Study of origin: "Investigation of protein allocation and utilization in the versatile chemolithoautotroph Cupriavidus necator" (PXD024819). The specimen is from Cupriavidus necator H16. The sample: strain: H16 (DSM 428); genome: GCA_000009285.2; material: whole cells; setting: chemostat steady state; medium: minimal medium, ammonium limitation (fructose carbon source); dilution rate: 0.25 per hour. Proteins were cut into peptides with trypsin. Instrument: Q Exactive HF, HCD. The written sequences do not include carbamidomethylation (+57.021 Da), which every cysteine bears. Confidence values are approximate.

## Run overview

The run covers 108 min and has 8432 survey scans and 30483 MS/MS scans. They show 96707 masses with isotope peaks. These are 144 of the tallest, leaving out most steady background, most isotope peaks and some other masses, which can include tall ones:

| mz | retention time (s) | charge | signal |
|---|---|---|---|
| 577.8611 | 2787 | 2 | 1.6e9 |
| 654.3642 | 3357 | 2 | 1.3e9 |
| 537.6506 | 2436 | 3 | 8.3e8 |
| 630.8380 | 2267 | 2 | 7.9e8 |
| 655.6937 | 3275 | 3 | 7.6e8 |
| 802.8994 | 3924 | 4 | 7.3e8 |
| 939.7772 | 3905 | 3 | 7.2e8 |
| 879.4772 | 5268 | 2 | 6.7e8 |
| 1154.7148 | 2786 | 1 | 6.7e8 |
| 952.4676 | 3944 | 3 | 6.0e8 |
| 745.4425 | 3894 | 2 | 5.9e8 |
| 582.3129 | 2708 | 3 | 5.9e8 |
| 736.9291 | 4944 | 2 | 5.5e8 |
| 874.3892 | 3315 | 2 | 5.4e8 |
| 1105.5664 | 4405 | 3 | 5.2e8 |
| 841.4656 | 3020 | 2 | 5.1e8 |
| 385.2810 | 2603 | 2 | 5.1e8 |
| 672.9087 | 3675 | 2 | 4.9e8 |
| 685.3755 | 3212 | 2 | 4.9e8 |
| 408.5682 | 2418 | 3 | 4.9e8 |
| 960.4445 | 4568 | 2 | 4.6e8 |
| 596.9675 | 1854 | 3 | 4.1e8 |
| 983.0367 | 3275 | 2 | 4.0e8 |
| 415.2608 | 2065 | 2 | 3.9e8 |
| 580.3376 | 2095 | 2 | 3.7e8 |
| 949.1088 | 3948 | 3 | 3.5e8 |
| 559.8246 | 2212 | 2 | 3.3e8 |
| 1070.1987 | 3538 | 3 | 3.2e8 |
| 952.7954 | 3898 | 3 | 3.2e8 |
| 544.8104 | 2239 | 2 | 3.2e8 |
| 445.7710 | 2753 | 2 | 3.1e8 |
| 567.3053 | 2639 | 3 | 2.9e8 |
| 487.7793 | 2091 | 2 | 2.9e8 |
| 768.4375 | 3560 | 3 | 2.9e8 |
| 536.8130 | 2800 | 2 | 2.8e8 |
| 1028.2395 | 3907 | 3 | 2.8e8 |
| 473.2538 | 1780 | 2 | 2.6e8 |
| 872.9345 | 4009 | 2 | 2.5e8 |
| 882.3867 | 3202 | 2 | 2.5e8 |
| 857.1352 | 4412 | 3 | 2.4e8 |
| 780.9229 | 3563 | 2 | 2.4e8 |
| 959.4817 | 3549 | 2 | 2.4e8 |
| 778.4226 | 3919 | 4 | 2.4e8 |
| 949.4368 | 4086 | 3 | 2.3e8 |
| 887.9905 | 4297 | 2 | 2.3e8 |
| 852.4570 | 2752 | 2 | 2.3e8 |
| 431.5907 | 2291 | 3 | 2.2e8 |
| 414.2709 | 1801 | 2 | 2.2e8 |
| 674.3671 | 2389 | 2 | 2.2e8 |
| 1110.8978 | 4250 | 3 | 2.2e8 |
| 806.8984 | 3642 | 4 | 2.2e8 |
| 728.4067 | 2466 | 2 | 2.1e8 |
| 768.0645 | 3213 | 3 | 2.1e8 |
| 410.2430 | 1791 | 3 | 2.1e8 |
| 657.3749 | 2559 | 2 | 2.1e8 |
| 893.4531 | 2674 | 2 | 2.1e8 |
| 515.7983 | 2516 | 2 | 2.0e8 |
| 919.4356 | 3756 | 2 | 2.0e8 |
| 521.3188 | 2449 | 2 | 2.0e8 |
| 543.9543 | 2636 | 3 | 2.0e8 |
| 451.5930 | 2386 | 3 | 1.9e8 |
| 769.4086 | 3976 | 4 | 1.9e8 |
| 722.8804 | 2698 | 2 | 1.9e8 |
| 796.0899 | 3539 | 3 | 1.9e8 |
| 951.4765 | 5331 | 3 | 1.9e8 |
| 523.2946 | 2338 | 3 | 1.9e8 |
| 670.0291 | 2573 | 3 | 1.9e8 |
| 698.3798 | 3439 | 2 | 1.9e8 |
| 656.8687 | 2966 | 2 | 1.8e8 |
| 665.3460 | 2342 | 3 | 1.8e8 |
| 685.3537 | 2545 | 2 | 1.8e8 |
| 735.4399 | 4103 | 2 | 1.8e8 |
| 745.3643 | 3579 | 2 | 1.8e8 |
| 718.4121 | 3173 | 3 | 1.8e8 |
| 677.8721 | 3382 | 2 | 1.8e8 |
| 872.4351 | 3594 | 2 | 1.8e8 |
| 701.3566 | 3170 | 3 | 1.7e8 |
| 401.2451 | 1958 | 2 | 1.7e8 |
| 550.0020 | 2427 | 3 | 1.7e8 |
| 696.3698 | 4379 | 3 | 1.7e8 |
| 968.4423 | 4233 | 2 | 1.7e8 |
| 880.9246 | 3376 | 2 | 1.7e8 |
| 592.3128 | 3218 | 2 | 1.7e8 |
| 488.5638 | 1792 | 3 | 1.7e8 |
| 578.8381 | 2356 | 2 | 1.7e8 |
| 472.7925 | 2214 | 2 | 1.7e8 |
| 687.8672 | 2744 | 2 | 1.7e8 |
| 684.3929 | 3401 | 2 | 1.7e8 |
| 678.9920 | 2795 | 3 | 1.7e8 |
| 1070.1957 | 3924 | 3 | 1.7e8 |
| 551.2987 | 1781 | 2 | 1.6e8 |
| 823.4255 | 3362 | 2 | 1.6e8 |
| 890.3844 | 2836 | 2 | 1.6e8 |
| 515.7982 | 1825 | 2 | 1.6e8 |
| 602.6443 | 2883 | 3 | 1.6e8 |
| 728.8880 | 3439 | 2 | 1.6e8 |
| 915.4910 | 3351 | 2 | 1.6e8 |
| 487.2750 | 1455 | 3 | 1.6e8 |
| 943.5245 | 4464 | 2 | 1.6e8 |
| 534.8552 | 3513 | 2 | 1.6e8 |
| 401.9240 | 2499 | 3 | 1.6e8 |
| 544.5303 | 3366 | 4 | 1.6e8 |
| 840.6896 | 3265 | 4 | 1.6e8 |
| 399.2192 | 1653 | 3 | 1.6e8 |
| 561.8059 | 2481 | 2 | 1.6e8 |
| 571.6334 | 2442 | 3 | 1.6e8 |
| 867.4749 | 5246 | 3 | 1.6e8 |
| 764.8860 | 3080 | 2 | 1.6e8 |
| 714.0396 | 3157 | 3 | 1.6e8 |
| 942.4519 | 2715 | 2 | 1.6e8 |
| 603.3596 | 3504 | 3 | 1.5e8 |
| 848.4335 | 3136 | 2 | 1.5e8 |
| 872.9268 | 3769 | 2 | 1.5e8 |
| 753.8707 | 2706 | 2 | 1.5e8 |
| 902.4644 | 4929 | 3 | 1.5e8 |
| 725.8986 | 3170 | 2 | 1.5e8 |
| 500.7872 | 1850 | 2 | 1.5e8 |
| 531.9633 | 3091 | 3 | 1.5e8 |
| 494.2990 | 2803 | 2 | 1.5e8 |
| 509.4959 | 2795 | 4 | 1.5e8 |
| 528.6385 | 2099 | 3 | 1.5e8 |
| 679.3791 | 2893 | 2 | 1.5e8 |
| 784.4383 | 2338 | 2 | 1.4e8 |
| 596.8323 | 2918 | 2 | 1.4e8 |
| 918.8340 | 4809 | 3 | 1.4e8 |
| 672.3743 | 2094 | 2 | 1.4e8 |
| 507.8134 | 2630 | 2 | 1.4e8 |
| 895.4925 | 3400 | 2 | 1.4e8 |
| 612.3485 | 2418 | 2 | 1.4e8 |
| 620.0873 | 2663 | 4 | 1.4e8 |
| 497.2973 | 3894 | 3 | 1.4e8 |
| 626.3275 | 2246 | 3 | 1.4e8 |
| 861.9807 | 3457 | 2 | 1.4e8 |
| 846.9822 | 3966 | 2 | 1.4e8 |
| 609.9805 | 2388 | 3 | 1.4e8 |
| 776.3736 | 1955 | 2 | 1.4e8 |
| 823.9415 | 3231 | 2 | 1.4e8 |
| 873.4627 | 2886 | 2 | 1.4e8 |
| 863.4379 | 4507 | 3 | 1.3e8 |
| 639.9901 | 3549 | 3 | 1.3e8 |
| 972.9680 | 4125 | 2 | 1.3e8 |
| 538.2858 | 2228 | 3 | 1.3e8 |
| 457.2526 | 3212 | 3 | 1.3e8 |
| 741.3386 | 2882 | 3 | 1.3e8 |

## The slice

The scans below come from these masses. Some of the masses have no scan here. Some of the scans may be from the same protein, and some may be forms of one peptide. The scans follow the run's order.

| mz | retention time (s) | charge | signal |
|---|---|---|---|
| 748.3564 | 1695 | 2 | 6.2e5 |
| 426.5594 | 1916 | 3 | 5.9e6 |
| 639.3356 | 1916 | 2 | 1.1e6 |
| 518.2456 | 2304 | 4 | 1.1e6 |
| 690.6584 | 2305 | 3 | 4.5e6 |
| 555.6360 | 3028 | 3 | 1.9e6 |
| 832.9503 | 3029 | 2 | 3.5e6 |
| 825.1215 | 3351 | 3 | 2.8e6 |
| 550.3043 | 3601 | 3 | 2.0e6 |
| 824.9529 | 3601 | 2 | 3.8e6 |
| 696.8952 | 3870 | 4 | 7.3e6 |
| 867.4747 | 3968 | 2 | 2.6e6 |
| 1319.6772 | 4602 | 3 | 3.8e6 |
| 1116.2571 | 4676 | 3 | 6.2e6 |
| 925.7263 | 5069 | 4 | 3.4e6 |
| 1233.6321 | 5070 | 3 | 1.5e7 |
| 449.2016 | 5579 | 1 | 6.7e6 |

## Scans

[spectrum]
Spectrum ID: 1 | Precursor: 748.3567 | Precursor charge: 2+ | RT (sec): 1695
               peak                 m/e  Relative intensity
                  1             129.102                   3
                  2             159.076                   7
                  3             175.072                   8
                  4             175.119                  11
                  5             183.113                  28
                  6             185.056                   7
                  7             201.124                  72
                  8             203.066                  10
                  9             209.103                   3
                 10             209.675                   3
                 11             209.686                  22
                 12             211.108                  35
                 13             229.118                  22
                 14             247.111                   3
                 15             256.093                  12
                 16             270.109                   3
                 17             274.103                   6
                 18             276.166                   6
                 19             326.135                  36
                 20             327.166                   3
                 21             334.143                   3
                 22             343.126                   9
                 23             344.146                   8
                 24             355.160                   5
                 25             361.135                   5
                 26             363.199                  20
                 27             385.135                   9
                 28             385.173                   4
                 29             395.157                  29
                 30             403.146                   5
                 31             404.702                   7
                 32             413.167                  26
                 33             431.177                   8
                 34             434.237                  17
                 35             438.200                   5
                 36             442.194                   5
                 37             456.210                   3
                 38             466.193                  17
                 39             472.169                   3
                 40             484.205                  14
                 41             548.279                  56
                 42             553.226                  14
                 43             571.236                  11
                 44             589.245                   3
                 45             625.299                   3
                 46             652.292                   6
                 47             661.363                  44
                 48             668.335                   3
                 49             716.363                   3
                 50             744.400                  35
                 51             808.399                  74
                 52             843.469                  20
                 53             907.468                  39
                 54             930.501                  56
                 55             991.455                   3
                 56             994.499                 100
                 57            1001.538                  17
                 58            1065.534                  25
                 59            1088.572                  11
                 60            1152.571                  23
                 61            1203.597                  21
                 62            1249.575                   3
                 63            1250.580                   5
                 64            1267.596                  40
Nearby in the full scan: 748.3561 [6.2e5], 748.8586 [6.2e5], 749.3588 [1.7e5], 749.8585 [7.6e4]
Call: EVDSASVM[+15.9949]INASTR, almost certain
Assigned peaks: 175.12 y1 | 276.17 y2 | 363.20 y3 | 434.24 y4 | 548.28 y5 | 661.36 y6 | 808.40 y7 | 404.70 y7^2 | 907.47 y8 | 994.50 y9 | 1065.53 y10 | 1152.57 y11 | 1267.60 y12 | 229.12 b2 | 344.15 b3 | 431.18 b4 | 589.25 b6 | 744.40 y7-CH4SO | 843.47 y8-CH4SO | 930.50 y9-CH4SO | 1001.54 y10-CH4SO | 1088.57 y11-CH4SO | 1203.60 y12-CH4SO | 1249.58 y12-H2O | 1250.58 y12-NH3 | 625.30 y12-H2O^2 | 211.11 b2-H2O | 326.14 b3-H2O | 413.17 b4-H2O | 484.21 b5-H2O | 571.24 b6-H2O | 201.12 a2 | 716.36 precursor-CH4SO^2 | 159.08 internal SA | 175.07 internal DS-CO | 185.06 internal DS-H2O | 203.07 internal DS | 247.11 internal VM[+15.9949] | 256.09 internal DSA-H2O | 274.10 internal DSA | 334.14 internal SVM[+15.9949] | 361.14 internal DSAS

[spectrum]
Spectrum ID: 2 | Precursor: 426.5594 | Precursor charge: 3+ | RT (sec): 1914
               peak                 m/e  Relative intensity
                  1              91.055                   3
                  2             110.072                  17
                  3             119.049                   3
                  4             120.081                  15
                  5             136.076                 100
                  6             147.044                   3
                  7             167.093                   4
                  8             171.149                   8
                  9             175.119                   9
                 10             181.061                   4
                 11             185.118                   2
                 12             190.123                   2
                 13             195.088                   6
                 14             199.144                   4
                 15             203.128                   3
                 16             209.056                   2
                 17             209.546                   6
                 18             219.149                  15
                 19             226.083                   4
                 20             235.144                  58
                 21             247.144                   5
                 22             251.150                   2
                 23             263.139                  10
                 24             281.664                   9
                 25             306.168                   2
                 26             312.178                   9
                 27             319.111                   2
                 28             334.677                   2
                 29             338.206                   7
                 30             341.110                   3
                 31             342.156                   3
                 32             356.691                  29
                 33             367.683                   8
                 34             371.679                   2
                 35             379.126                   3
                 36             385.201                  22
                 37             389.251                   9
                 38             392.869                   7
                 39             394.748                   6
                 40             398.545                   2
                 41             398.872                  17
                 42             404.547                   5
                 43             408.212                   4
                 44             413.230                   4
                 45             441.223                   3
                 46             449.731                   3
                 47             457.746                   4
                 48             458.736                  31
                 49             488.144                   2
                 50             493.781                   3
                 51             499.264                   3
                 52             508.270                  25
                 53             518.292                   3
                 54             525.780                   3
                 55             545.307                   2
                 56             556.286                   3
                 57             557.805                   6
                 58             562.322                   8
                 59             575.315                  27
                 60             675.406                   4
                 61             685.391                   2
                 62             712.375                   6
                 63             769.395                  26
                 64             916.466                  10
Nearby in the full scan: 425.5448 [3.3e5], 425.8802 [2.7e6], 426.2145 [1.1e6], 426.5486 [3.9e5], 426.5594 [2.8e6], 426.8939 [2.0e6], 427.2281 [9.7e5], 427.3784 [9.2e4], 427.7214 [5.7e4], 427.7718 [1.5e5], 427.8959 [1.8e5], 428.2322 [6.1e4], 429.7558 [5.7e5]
Call: YVVFGHGEIRT, almost certain
Assigned peaks: 389.25 y3 | 518.29 y4 | 575.32 y5 | 712.38 y6 | 356.69 y6^2 | 769.40 y7 | 385.20 y7^2 | 916.47 y8 | 458.74 y8^2 | 508.27 y9^2 | 557.81 y10^2 | 263.14 b2 | 449.73 y8-H2O^2 | 499.26 y9-H2O^2 | 235.14 a2 | 167.09 internal GH-CO | 171.15 internal VV-CO | 195.09 internal GH | 199.14 internal VV | 219.15 internal VF-CO | 247.14 internal VF | 342.16 internal FGH | 441.22 internal VFGH | 110.07 imm(H) | 120.08 imm(F) | 136.08 imm(Y)

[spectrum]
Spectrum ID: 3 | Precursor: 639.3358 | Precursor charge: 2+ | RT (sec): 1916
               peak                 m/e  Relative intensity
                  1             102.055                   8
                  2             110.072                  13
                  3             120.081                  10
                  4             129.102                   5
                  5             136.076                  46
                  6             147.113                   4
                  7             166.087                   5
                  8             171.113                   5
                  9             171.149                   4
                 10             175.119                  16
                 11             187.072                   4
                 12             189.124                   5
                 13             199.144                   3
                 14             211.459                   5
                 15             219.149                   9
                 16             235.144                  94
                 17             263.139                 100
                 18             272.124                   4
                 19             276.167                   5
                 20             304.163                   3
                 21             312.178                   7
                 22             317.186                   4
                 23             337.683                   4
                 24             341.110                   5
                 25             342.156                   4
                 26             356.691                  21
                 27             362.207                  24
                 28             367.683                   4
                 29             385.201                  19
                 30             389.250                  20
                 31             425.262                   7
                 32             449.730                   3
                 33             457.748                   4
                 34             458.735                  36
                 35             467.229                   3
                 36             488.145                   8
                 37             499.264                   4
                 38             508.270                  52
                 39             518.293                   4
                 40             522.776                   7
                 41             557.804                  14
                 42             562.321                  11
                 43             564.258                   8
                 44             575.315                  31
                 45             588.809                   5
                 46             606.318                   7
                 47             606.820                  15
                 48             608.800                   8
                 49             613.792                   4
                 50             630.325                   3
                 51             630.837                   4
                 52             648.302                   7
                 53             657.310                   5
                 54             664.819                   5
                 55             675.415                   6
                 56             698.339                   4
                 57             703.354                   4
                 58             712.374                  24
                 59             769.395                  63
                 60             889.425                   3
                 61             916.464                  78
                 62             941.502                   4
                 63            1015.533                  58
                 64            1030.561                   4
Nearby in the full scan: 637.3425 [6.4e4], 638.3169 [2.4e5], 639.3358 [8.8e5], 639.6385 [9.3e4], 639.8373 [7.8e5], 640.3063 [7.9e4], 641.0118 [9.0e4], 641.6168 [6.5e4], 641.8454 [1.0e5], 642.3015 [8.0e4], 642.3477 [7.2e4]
The same neutral mass as scan 2, in a different charge state and at about the same time. Shared peaks include that scan's y6, y6^2, y7, y7^2, y8, y8^2, y9^2 and y10^2.
Call: YVVFGHGEIRT, almost certain
Assigned peaks: 276.17 y2 | 389.25 y3 | 518.29 y4 | 575.32 y5 | 712.37 y6 | 356.69 y6^2 | 769.40 y7 | 385.20 y7^2 | 916.46 y8 | 458.74 y8^2 | 1015.53 y9 | 508.27 y9^2 | 557.80 y10^2 | 263.14 b2 | 362.21 b3 | 703.35 b6 | 889.43 b8 | 102.06 y1-H2O | 449.73 y8-H2O^2 | 499.26 y9-H2O^2 | 235.14 a2 | 630.33 precursor-H2O^2 | 171.15 internal VV-CO | 187.07 internal GE | 199.14 internal VV | 304.16 internal VFG | 342.16 internal FGH | 110.07 imm(H) | 120.08 imm(F) | 136.08 imm(Y)

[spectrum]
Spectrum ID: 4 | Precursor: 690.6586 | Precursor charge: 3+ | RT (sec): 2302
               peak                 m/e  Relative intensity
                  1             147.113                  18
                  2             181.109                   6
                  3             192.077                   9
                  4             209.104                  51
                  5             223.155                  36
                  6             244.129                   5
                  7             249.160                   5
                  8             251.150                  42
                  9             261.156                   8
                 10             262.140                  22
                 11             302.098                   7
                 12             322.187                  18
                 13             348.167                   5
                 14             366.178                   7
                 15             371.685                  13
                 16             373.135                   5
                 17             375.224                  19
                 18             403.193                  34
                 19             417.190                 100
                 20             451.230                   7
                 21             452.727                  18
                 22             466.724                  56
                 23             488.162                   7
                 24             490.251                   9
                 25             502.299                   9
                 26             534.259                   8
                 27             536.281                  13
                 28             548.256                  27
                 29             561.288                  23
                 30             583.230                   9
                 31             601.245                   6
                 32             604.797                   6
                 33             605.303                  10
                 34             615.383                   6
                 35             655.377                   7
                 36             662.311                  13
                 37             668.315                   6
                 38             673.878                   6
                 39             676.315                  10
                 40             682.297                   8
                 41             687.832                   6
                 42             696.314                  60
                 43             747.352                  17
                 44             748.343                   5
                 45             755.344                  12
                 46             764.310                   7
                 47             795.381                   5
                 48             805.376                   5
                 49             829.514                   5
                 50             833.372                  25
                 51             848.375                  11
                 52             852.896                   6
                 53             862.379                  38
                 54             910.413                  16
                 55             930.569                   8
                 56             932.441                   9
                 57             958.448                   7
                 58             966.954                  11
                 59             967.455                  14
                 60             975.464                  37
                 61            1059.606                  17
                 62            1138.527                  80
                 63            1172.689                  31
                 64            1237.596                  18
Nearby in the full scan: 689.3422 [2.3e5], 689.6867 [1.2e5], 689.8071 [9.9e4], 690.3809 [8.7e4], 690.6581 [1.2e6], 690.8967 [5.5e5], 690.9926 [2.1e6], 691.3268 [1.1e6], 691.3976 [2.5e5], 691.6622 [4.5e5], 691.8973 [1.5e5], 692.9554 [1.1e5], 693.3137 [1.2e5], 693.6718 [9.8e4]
Call: HLDGICHVYIDADADLDK, almost certain
Assigned peaks: 147.11 y1 | 262.14 y2 | 375.22 y3 | 490.25 y4 | 561.29 y5 | 676.32 y6 | 747.35 y7 | 862.38 y8 | 975.46 y9 | 1138.53 y10 | 1237.60 y11 | 687.83 y12^2 | 852.90 y15^2 | 910.41 y16^2 | 966.95 y17^2 | 251.15 b2 | 366.18 b3 | 536.28 b5 | 696.31 b6 | 833.37 b7 | 417.19 b7^2 | 932.44 b8 | 466.72 b8^2 | 548.26 b9^2 | 604.80 b10^2 | 662.31 b11^2 | 755.34 b13^2 | 848.38 b15^2 | 244.13 y2-H2O | 348.17 b3-H2O | 223.16 a2 | 668.32 a6 | 805.38 a7 | 302.10 internal DAD | 373.14 internal DADA | 967.46 y17^2+i

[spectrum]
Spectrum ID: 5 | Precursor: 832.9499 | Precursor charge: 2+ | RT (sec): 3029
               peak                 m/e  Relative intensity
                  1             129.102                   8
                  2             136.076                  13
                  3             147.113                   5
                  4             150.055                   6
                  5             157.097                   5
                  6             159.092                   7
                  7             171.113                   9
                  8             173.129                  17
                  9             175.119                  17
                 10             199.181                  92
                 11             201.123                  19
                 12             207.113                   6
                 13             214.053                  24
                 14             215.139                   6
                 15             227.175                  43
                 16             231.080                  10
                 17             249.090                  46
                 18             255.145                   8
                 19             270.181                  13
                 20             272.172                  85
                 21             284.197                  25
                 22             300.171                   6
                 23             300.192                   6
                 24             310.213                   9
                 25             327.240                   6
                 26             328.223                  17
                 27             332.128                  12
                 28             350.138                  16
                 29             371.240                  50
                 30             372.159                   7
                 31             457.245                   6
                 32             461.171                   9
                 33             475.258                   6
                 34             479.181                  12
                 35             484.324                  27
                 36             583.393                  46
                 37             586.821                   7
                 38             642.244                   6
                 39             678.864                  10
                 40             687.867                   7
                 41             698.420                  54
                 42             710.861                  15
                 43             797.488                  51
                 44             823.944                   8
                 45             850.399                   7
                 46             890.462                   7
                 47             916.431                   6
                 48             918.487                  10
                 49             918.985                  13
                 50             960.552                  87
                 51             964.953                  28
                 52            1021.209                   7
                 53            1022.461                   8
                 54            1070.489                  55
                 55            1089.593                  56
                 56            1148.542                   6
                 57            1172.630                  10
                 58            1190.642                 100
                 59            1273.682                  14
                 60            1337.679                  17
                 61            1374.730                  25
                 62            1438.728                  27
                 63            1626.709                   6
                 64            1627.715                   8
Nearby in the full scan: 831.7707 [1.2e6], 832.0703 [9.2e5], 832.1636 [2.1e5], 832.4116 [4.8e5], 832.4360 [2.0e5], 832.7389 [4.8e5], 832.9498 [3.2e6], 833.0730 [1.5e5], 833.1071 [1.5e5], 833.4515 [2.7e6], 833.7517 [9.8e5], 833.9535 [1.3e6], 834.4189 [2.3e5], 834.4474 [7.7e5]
Call: LITM[+15.9949]TEYVDVIVPR, almost certain
Assigned peaks: 175.12 y1 | 272.17 y2 | 371.24 y3 | 484.32 y4 | 583.39 y5 | 698.42 y6 | 797.49 y7 | 960.55 y8 | 1089.59 y9 | 1190.64 y10 | 1337.68 y11 | 1438.73 y12 | 227.18 b2 | 328.22 b3 | 475.26 b4 | 255.15 y2-NH3 | 1172.63 y10-H2O | 586.82 y10-H2O^2 | 1273.68 y11-CH4SO | 1374.73 y12-CH4SO | 710.86 y12-H2O^2 | 310.21 b3-H2O | 457.25 b4-H2O | 850.40 b7-H2O | 199.18 a2 | 823.94 precursor-H2O^2 | 215.14 internal IT | 231.08 internal TM[+15.9949]-H2O | 249.09 internal TM[+15.9949] | 332.13 internal TM[+15.9949]T-H2O | 350.14 internal TM[+15.9949]T | 479.18 internal TM[+15.9949]TE | 136.08 imm(Y)

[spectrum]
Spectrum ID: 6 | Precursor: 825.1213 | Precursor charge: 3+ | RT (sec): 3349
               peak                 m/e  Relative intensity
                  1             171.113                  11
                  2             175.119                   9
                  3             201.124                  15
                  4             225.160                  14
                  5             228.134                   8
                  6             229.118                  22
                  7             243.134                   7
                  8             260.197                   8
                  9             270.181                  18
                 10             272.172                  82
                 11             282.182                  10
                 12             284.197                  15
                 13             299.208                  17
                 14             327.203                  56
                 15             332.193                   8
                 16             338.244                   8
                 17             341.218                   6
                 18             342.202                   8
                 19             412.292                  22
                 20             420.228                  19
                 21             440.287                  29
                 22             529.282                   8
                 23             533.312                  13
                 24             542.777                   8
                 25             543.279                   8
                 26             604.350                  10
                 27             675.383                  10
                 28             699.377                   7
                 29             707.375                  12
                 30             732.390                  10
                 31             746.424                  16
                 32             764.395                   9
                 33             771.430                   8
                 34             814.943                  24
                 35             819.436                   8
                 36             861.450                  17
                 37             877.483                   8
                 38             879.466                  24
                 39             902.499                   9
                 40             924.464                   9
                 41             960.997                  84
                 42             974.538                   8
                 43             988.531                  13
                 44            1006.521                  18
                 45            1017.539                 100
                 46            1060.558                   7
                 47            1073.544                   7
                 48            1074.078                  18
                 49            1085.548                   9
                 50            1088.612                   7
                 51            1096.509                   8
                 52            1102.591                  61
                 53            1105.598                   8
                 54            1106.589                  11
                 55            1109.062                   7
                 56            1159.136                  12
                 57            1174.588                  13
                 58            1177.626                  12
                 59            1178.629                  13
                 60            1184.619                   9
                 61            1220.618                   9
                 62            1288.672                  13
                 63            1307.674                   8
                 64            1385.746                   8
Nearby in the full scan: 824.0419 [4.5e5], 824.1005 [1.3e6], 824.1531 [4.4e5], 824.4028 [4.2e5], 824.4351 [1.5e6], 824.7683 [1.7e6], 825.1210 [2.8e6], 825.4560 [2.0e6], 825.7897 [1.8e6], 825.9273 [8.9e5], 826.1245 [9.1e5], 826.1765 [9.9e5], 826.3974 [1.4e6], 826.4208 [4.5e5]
Call: GVIGIIYESRPNVTIDAAALCLK, almost certain
Assigned peaks: 260.20 y2 | 420.23 y3 | 533.31 y4 | 604.35 y5 | 675.38 y6 | 746.42 y7 | 861.45 y8 | 974.54 y9 | 1385.75 y13 | 771.43 y14^2 | 814.94 y15^2 | 879.47 y16^2 | 961.00 y17^2 | 1017.54 y18^2 | 1074.08 y19^2 | 1102.59 y20^2 | 1159.14 y21^2 | 270.18 b3 | 327.20 b4 | 440.29 b5 | 1088.61 b10 | 299.21 a4 | 412.29 a5 | 171.11 internal IG | 201.12 internal VT | 229.12 internal ID | 284.20 internal IGI

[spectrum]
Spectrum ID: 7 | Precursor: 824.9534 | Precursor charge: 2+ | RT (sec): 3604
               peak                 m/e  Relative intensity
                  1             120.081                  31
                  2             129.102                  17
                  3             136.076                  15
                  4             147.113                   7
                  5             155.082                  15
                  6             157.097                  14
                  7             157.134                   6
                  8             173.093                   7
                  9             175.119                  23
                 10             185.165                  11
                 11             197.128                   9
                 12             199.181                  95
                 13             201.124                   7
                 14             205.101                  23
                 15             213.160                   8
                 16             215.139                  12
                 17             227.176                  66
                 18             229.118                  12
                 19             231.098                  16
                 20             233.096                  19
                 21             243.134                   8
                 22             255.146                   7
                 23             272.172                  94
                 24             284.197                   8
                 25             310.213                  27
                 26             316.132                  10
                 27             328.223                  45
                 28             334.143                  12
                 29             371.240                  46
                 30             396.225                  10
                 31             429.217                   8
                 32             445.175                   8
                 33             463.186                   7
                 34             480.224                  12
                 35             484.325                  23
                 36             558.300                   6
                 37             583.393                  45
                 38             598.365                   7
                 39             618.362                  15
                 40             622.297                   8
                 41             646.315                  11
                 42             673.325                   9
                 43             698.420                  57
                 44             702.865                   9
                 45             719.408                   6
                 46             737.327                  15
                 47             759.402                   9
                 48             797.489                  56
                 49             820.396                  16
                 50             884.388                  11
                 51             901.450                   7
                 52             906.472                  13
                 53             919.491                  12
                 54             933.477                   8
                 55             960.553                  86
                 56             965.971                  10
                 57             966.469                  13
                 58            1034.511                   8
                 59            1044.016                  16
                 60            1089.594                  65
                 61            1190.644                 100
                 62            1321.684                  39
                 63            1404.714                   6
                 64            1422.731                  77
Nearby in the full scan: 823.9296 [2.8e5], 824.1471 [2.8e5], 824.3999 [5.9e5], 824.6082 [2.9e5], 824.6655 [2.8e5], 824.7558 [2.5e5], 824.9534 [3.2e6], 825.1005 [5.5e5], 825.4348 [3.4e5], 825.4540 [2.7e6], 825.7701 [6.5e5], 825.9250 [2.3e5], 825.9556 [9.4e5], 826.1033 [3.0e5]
Against scan 5, the neutral mass is about 15.99 Da lighter. The peaks in common include scan 5's y3, y4, y5, y6, y7, y8, y9 and y10. Shifted by that mass: scan 5's y11 to 1321.68, y12 to 1422.73.
Call: LITMTEYVDVIVPR, almost certain
Assigned peaks: 175.12 y1 | 272.17 y2 | 371.24 y3 | 484.33 y4 | 583.39 y5 | 698.42 y6 | 797.49 y7 | 960.55 y8 | 1089.59 y9 | 1190.64 y10 | 1321.68 y11 | 1422.73 y12 | 227.18 b2 | 328.22 b3 | 255.15 y2-NH3 | 1404.71 y12-H2O | 702.87 y12-H2O^2 | 759.40 y13-H2O^2 | 310.21 b3-H2O | 933.48 b8-H2O | 199.18 a2 | 185.17 internal VI-CO | 197.13 internal VP | 205.10 internal TM-CO | 213.16 internal VI | 215.14 internal IT | 231.10 internal TE | 233.10 internal TM | 316.13 internal TMT-H2O | 334.14 internal TMT | 463.19 internal TMTE | 136.08 imm(Y)

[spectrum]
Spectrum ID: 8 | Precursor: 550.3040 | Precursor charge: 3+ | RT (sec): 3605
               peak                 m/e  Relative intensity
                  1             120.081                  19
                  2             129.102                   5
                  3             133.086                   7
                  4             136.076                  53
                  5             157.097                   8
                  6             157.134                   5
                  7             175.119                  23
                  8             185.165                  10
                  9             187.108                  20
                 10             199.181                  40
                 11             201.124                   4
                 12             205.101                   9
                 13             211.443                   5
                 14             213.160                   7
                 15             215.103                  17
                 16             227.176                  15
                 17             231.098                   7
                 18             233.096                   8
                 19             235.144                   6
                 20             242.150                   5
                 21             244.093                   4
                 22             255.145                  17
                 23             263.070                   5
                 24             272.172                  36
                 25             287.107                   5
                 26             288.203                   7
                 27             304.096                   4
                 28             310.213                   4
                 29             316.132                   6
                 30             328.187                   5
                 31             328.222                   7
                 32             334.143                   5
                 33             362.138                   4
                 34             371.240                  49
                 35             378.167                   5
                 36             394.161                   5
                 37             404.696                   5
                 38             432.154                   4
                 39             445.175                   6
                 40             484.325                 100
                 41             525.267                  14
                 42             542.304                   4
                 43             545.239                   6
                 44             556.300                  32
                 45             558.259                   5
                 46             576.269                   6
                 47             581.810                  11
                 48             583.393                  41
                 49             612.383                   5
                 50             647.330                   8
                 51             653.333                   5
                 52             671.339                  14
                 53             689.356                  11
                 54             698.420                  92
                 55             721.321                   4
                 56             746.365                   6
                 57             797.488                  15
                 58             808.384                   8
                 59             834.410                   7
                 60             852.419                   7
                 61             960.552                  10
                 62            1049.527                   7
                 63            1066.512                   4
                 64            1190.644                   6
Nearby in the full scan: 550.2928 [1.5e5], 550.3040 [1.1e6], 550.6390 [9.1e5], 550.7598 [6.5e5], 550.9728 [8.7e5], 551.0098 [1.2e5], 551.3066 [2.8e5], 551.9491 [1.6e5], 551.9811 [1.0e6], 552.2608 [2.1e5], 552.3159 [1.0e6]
Same neutral mass as scan 7, in a different charge state and at about the same time. The peaks in common include scan 7's y2, y3, y4, y5, y6, y7, y8 and y10.
Call: LITMTEYVDVIVPR, almost certain
Assigned peaks: 175.12 y1 | 272.17 y2 | 371.24 y3 | 484.33 y4 | 583.39 y5 | 698.42 y6 | 797.49 y7 | 960.55 y8 | 1190.64 y10 | 227.18 b2 | 328.22 b3 | 689.36 b6 | 852.42 b7 | 1066.51 b9 | 255.15 y2-NH3 | 310.21 b3-H2O | 542.30 b5-H2O | 671.34 b6-H2O | 834.41 b7-H2O | 199.18 a2 | 185.17 internal VI-CO | 187.11 internal VD-CO | 205.10 internal TM-CO | 213.16 internal VI | 215.10 internal VD | 231.10 internal TE | 233.10 internal TM | 316.13 internal TMT-H2O | 328.19 internal DVI | 334.14 internal TMT | 362.14 internal MTE | 378.17 internal YVD | 394.16 internal TEY | 136.08 imm(Y)
Apparently also in the isolation window: MGDAGLVDM[+15.9949]MLGALHDPFHR, charge 4, m/z 550.51; its peaks: 304.10 b3 | 432.15 b5 | 545.24 b6 | 556.30 y4 | 808.38 y6 | 1049.53 y9

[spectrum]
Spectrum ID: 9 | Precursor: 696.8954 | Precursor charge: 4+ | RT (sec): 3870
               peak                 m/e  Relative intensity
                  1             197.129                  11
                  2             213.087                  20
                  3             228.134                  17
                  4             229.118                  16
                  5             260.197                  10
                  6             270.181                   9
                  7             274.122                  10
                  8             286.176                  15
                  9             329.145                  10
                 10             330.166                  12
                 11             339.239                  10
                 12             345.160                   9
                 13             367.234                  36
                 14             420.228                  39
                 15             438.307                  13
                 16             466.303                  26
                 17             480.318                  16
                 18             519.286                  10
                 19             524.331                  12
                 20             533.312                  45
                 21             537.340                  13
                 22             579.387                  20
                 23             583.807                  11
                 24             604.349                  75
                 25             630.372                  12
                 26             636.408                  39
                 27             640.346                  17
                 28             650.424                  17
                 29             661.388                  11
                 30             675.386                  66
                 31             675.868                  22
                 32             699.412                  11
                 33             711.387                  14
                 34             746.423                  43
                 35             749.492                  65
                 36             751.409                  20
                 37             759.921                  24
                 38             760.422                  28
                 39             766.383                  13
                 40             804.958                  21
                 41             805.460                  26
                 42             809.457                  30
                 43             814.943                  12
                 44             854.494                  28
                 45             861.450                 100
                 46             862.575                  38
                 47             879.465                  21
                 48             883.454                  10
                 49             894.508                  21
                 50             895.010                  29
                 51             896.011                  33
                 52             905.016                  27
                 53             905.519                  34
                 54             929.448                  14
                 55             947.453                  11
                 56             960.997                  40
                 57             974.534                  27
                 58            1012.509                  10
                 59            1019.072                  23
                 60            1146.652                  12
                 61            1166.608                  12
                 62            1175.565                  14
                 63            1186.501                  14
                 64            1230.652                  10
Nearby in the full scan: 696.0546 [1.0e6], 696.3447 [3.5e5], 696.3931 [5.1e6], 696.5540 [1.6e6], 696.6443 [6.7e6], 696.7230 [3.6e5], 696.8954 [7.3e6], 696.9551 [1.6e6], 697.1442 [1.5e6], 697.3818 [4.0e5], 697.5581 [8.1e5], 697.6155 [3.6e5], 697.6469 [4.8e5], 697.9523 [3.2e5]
Call: VPLGVIGIIYESRPNVTIDAAALCLK isolated at M+2, almost certain
Assigned peaks: 260.20 y2 | 420.23 y3 | 533.31 y4 | 604.35 y5 | 675.39 y6 | 746.42 y7 | 861.45 y8 | 974.53 y9 | 814.94 y15^2 | 879.47 y16^2 | 961.00 y17^2 | 197.13 b2 | 367.23 b4 | 466.30 b5 | 579.39 b6 | 636.41 b7 | 749.49 b8 | 862.58 b9 | 699.41 b13^2 | 804.96 b15^2 | 854.49 b16^2 | 905.02 b17^2 | 1019.07 b19^2 | 896.01 b17-H2O^2 | 339.24 a4 | 438.31 a5 | 229.12 internal ID | 270.18 internal LGV | 274.12 internal LC | 329.15 internal DAAA | 330.17 internal TID | 345.16 internal ALC | 480.32 internal PLGVI | 537.34 internal PLGVIG | 805.46 b15^2+i | 905.52 b17^2+i

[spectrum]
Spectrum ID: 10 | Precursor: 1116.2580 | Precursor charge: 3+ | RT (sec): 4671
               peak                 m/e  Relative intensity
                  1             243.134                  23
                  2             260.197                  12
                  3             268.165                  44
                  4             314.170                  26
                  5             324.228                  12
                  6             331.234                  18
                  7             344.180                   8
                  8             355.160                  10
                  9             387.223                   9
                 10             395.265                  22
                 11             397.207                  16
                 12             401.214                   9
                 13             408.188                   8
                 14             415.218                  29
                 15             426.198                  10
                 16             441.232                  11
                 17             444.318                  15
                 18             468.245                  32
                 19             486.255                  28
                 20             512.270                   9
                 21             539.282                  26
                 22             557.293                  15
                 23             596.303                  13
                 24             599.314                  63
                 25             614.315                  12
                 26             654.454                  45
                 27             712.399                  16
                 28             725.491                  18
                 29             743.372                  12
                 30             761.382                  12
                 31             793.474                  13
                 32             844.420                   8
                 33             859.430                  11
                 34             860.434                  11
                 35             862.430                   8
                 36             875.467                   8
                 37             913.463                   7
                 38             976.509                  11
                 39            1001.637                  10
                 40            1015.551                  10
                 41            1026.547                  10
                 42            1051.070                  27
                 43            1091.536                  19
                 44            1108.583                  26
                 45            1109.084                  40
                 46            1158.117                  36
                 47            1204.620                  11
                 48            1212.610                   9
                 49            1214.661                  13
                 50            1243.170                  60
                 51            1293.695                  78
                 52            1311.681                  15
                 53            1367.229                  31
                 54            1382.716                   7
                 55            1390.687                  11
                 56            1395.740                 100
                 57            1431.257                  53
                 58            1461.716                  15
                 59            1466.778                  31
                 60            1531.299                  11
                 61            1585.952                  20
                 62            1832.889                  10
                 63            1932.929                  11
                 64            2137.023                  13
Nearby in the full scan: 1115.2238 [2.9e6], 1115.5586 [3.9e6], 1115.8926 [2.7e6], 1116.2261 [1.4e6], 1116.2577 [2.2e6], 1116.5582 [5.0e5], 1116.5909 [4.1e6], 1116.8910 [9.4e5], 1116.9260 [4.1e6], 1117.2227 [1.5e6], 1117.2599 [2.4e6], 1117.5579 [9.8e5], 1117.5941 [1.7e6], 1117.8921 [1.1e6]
Call: ATLEAAGFTGLVDAAEEDWRLEYLAPILAIK, almost certain
Assigned peaks: 260.20 y2 | 331.23 y3 | 444.32 y4 | 654.45 y6 | 725.49 y7 | 1001.64 y9 | 1585.95 y13 | 793.47 y13^2 | 1015.55 y17^2 | 1051.07 y18^2 | 1108.58 y19^2 | 1158.12 y20^2 | 1214.66 y21^2 | 1243.17 y22^2 | 1293.70 y23^2 | 1367.23 y24^2 | 1395.74 y25^2 | 1431.26 y26^2 | 1466.78 y27^2 | 1531.30 y28^2 | 415.22 b4 | 486.26 b5 | 557.29 b6 | 614.32 b7 | 761.38 b8 | 862.43 b9 | 268.17 b3-H2O | 397.21 b4-H2O | 468.25 b5-H2O | 539.28 b6-H2O | 596.30 b7-H2O | 743.37 b8-H2O | 844.42 b9-H2O | 387.22 a4 | 243.13 internal LE | 314.17 internal LEA | 324.23 internal PIL | 344.18 internal TLE | 395.27 internal LAPI | 1109.08 y19^2+i

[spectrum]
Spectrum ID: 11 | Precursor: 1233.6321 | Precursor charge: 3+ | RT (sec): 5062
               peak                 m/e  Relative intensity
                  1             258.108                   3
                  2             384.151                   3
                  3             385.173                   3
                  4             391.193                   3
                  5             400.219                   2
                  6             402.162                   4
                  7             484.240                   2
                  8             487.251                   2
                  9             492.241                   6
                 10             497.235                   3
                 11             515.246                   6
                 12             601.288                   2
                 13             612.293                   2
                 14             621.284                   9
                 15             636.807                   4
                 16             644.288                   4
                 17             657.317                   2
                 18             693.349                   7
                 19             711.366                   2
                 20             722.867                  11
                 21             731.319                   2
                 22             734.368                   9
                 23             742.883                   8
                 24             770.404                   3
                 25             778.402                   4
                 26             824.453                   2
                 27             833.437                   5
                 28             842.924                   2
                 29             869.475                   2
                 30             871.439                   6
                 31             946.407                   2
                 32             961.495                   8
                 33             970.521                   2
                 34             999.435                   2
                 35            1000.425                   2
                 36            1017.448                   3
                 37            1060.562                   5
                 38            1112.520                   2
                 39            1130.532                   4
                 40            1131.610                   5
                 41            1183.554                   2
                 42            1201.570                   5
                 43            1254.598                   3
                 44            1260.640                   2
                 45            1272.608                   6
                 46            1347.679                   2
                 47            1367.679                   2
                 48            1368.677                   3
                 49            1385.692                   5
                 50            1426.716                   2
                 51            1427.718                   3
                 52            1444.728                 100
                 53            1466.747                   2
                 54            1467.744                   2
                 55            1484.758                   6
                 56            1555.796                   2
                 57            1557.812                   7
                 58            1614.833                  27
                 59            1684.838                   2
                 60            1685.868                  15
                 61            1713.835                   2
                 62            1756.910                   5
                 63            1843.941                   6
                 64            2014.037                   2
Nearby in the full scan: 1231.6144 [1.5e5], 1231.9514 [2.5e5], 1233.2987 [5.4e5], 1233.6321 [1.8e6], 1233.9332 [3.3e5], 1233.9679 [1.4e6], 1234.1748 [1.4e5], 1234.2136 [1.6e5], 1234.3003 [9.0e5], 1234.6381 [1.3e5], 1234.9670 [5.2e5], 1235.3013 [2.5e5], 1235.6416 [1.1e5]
Call: GGSEAIESNTALAALVAEGLSAAGLPSEAVQVIETTDR isolated at M+1, almost certain
Assigned peaks: 391.19 y3 | 492.24 y4 | 621.28 y5 | 734.37 y6 | 833.44 y7 | 961.50 y8 | 1060.56 y9 | 1131.61 y10 | 1260.64 y11 | 1347.68 y12 | 1444.73 y13 | 722.87 y13^2 | 1557.81 y14 | 1614.83 y15 | 1685.87 y16 | 1756.91 y17 | 1843.94 y18 | 2014.04 y20 | 402.16 b5 | 515.25 b6 | 644.29 b7 | 731.32 b8 | 946.41 b10 | 1017.45 b11 | 1130.53 b12 | 1201.57 b13 | 1272.61 b14 | 1385.69 b15 | 1484.76 b16 | 1555.80 b17 | 1684.84 b18 | 1426.72 y13-H2O | 770.40 y14-H2O^2 | 384.15 b5-H2O | 497.24 b6-H2O | 999.44 b11-H2O | 1000.43 b11-NH3 | 1112.52 b12-H2O | 1183.55 b13-H2O | 1254.60 b14-H2O | 1367.68 b15-H2O | 1466.75 b16-H2O | 1467.74 b16-NH3 | 487.25 a6 | 258.11 internal AEG | 385.17 internal PSEA | 400.22 internal NTAL | 484.24 internal PSEAV | 1368.68 b15-H2O+i | 1427.72 y13-H2O+i

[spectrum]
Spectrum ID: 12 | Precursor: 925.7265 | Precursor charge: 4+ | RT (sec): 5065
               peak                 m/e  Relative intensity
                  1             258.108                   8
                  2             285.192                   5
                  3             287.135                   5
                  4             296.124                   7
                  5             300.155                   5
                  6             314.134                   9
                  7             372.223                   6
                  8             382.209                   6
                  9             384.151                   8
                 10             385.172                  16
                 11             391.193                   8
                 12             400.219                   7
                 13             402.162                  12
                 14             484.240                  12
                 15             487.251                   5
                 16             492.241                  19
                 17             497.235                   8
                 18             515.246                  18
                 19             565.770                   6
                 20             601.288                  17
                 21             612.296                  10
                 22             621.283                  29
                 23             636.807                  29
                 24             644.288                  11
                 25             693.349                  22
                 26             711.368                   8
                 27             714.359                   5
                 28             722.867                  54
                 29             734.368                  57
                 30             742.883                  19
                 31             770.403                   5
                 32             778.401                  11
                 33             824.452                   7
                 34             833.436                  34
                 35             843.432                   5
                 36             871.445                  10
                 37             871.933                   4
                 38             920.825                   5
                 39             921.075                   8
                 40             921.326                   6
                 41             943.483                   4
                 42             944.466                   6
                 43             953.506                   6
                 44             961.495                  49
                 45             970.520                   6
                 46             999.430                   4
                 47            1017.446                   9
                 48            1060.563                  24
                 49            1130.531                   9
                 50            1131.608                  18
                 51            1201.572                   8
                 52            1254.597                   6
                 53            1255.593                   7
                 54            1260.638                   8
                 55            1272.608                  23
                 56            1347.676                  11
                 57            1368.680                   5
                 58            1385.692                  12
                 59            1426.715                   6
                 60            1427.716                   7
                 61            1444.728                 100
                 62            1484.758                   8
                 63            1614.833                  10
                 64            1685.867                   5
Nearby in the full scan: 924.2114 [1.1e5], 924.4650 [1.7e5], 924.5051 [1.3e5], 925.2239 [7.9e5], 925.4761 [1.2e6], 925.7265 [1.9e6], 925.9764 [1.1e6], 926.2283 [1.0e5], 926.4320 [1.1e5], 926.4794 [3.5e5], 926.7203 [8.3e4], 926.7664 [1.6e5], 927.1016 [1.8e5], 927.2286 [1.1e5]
Call: GGSEAIESNTALAALVAEGLSAAGLPSEAVQVIETTDR isolated at M+2, almost certain
Assigned peaks: 391.19 y3 | 492.24 y4 | 621.28 y5 | 734.37 y6 | 833.44 y7 | 961.50 y8 | 1060.56 y9 | 1131.61 y10 | 1260.64 y11 | 1347.68 y12 | 1444.73 y13 | 722.87 y13^2 | 1614.83 y15 | 1685.87 y16 | 843.43 y16^2 | 402.16 b5 | 515.25 b6 | 644.29 b7 | 1017.45 b11 | 1130.53 b12 | 1201.57 b13 | 1272.61 b14 | 1385.69 b15 | 1484.76 b16 | 943.48 y8-H2O | 944.47 y8-NH3 | 1426.72 y13-H2O | 714.36 y13-NH3^2 | 770.40 y14-H2O^2 | 384.15 b5-H2O | 497.24 b6-H2O | 999.43 b11-H2O | 1254.60 b14-H2O | 487.25 a6 | 258.11 internal AEG | 287.14 internal NTA | 296.12 internal PSE-H2O | 300.16 internal VAE | 314.13 internal PSE | 385.17 internal PSEA | 400.22 internal NTAL | 484.24 internal PSEAV | 612.30 internal PSEAVQ | 1255.59 b14-H2O+i | 1427.72 y13-H2O+i

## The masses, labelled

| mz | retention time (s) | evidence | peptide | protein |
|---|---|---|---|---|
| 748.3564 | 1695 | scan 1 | EVDSASVM[+15.9949]INASTR | proA |
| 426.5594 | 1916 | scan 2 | YVVFGHGEIRT | proA |
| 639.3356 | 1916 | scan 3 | YVVFGHGEIRT | proA |
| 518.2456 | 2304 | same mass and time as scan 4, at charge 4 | HLDGICHVYIDADADLDK | proA |
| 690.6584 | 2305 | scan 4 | HLDGICHVYIDADADLDK | proA |
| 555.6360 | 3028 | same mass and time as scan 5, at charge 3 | LITM[+15.9949]TEYVDVIVPR | proA |
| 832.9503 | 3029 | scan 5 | LITM[+15.9949]TEYVDVIVPR | proA |
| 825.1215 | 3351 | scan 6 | GVIGIIYESRPNVTIDAAALCLK | proA |
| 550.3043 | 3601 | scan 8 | LITMTEYVDVIVPR | proA |
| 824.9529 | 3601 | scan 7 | LITMTEYVDVIVPR | proA |
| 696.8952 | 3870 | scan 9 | VPLGVIGIIYESRPNVTIDAAALCLK isolated at M+2 | proA |
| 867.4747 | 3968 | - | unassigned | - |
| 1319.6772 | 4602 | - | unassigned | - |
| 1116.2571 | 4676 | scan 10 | ATLEAAGFTGLVDAAEEDWRLEYLAPILAIK | proA |
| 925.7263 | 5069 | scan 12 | GGSEAIESNTALAALVAEGLSAAGLPSEAVQVIETTDR isolated at M+2 | proA |
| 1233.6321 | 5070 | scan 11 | GGSEAIESNTALAALVAEGLSAAGLPSEAVQVIETTDR isolated at M+1 | proA |
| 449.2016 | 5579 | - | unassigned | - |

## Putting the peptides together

- Scans 1, 2, 3, 4, 5, 6, 7, 8, 9, 10, 11 and 12: 8 peptides of Gamma-glutamyl phosphate reductase (proA, Q0K710). These scans cover residues 118-143, 152-189, 195-208, 228-245, 300-330, 367-380 and 416-426 of its 426 residues.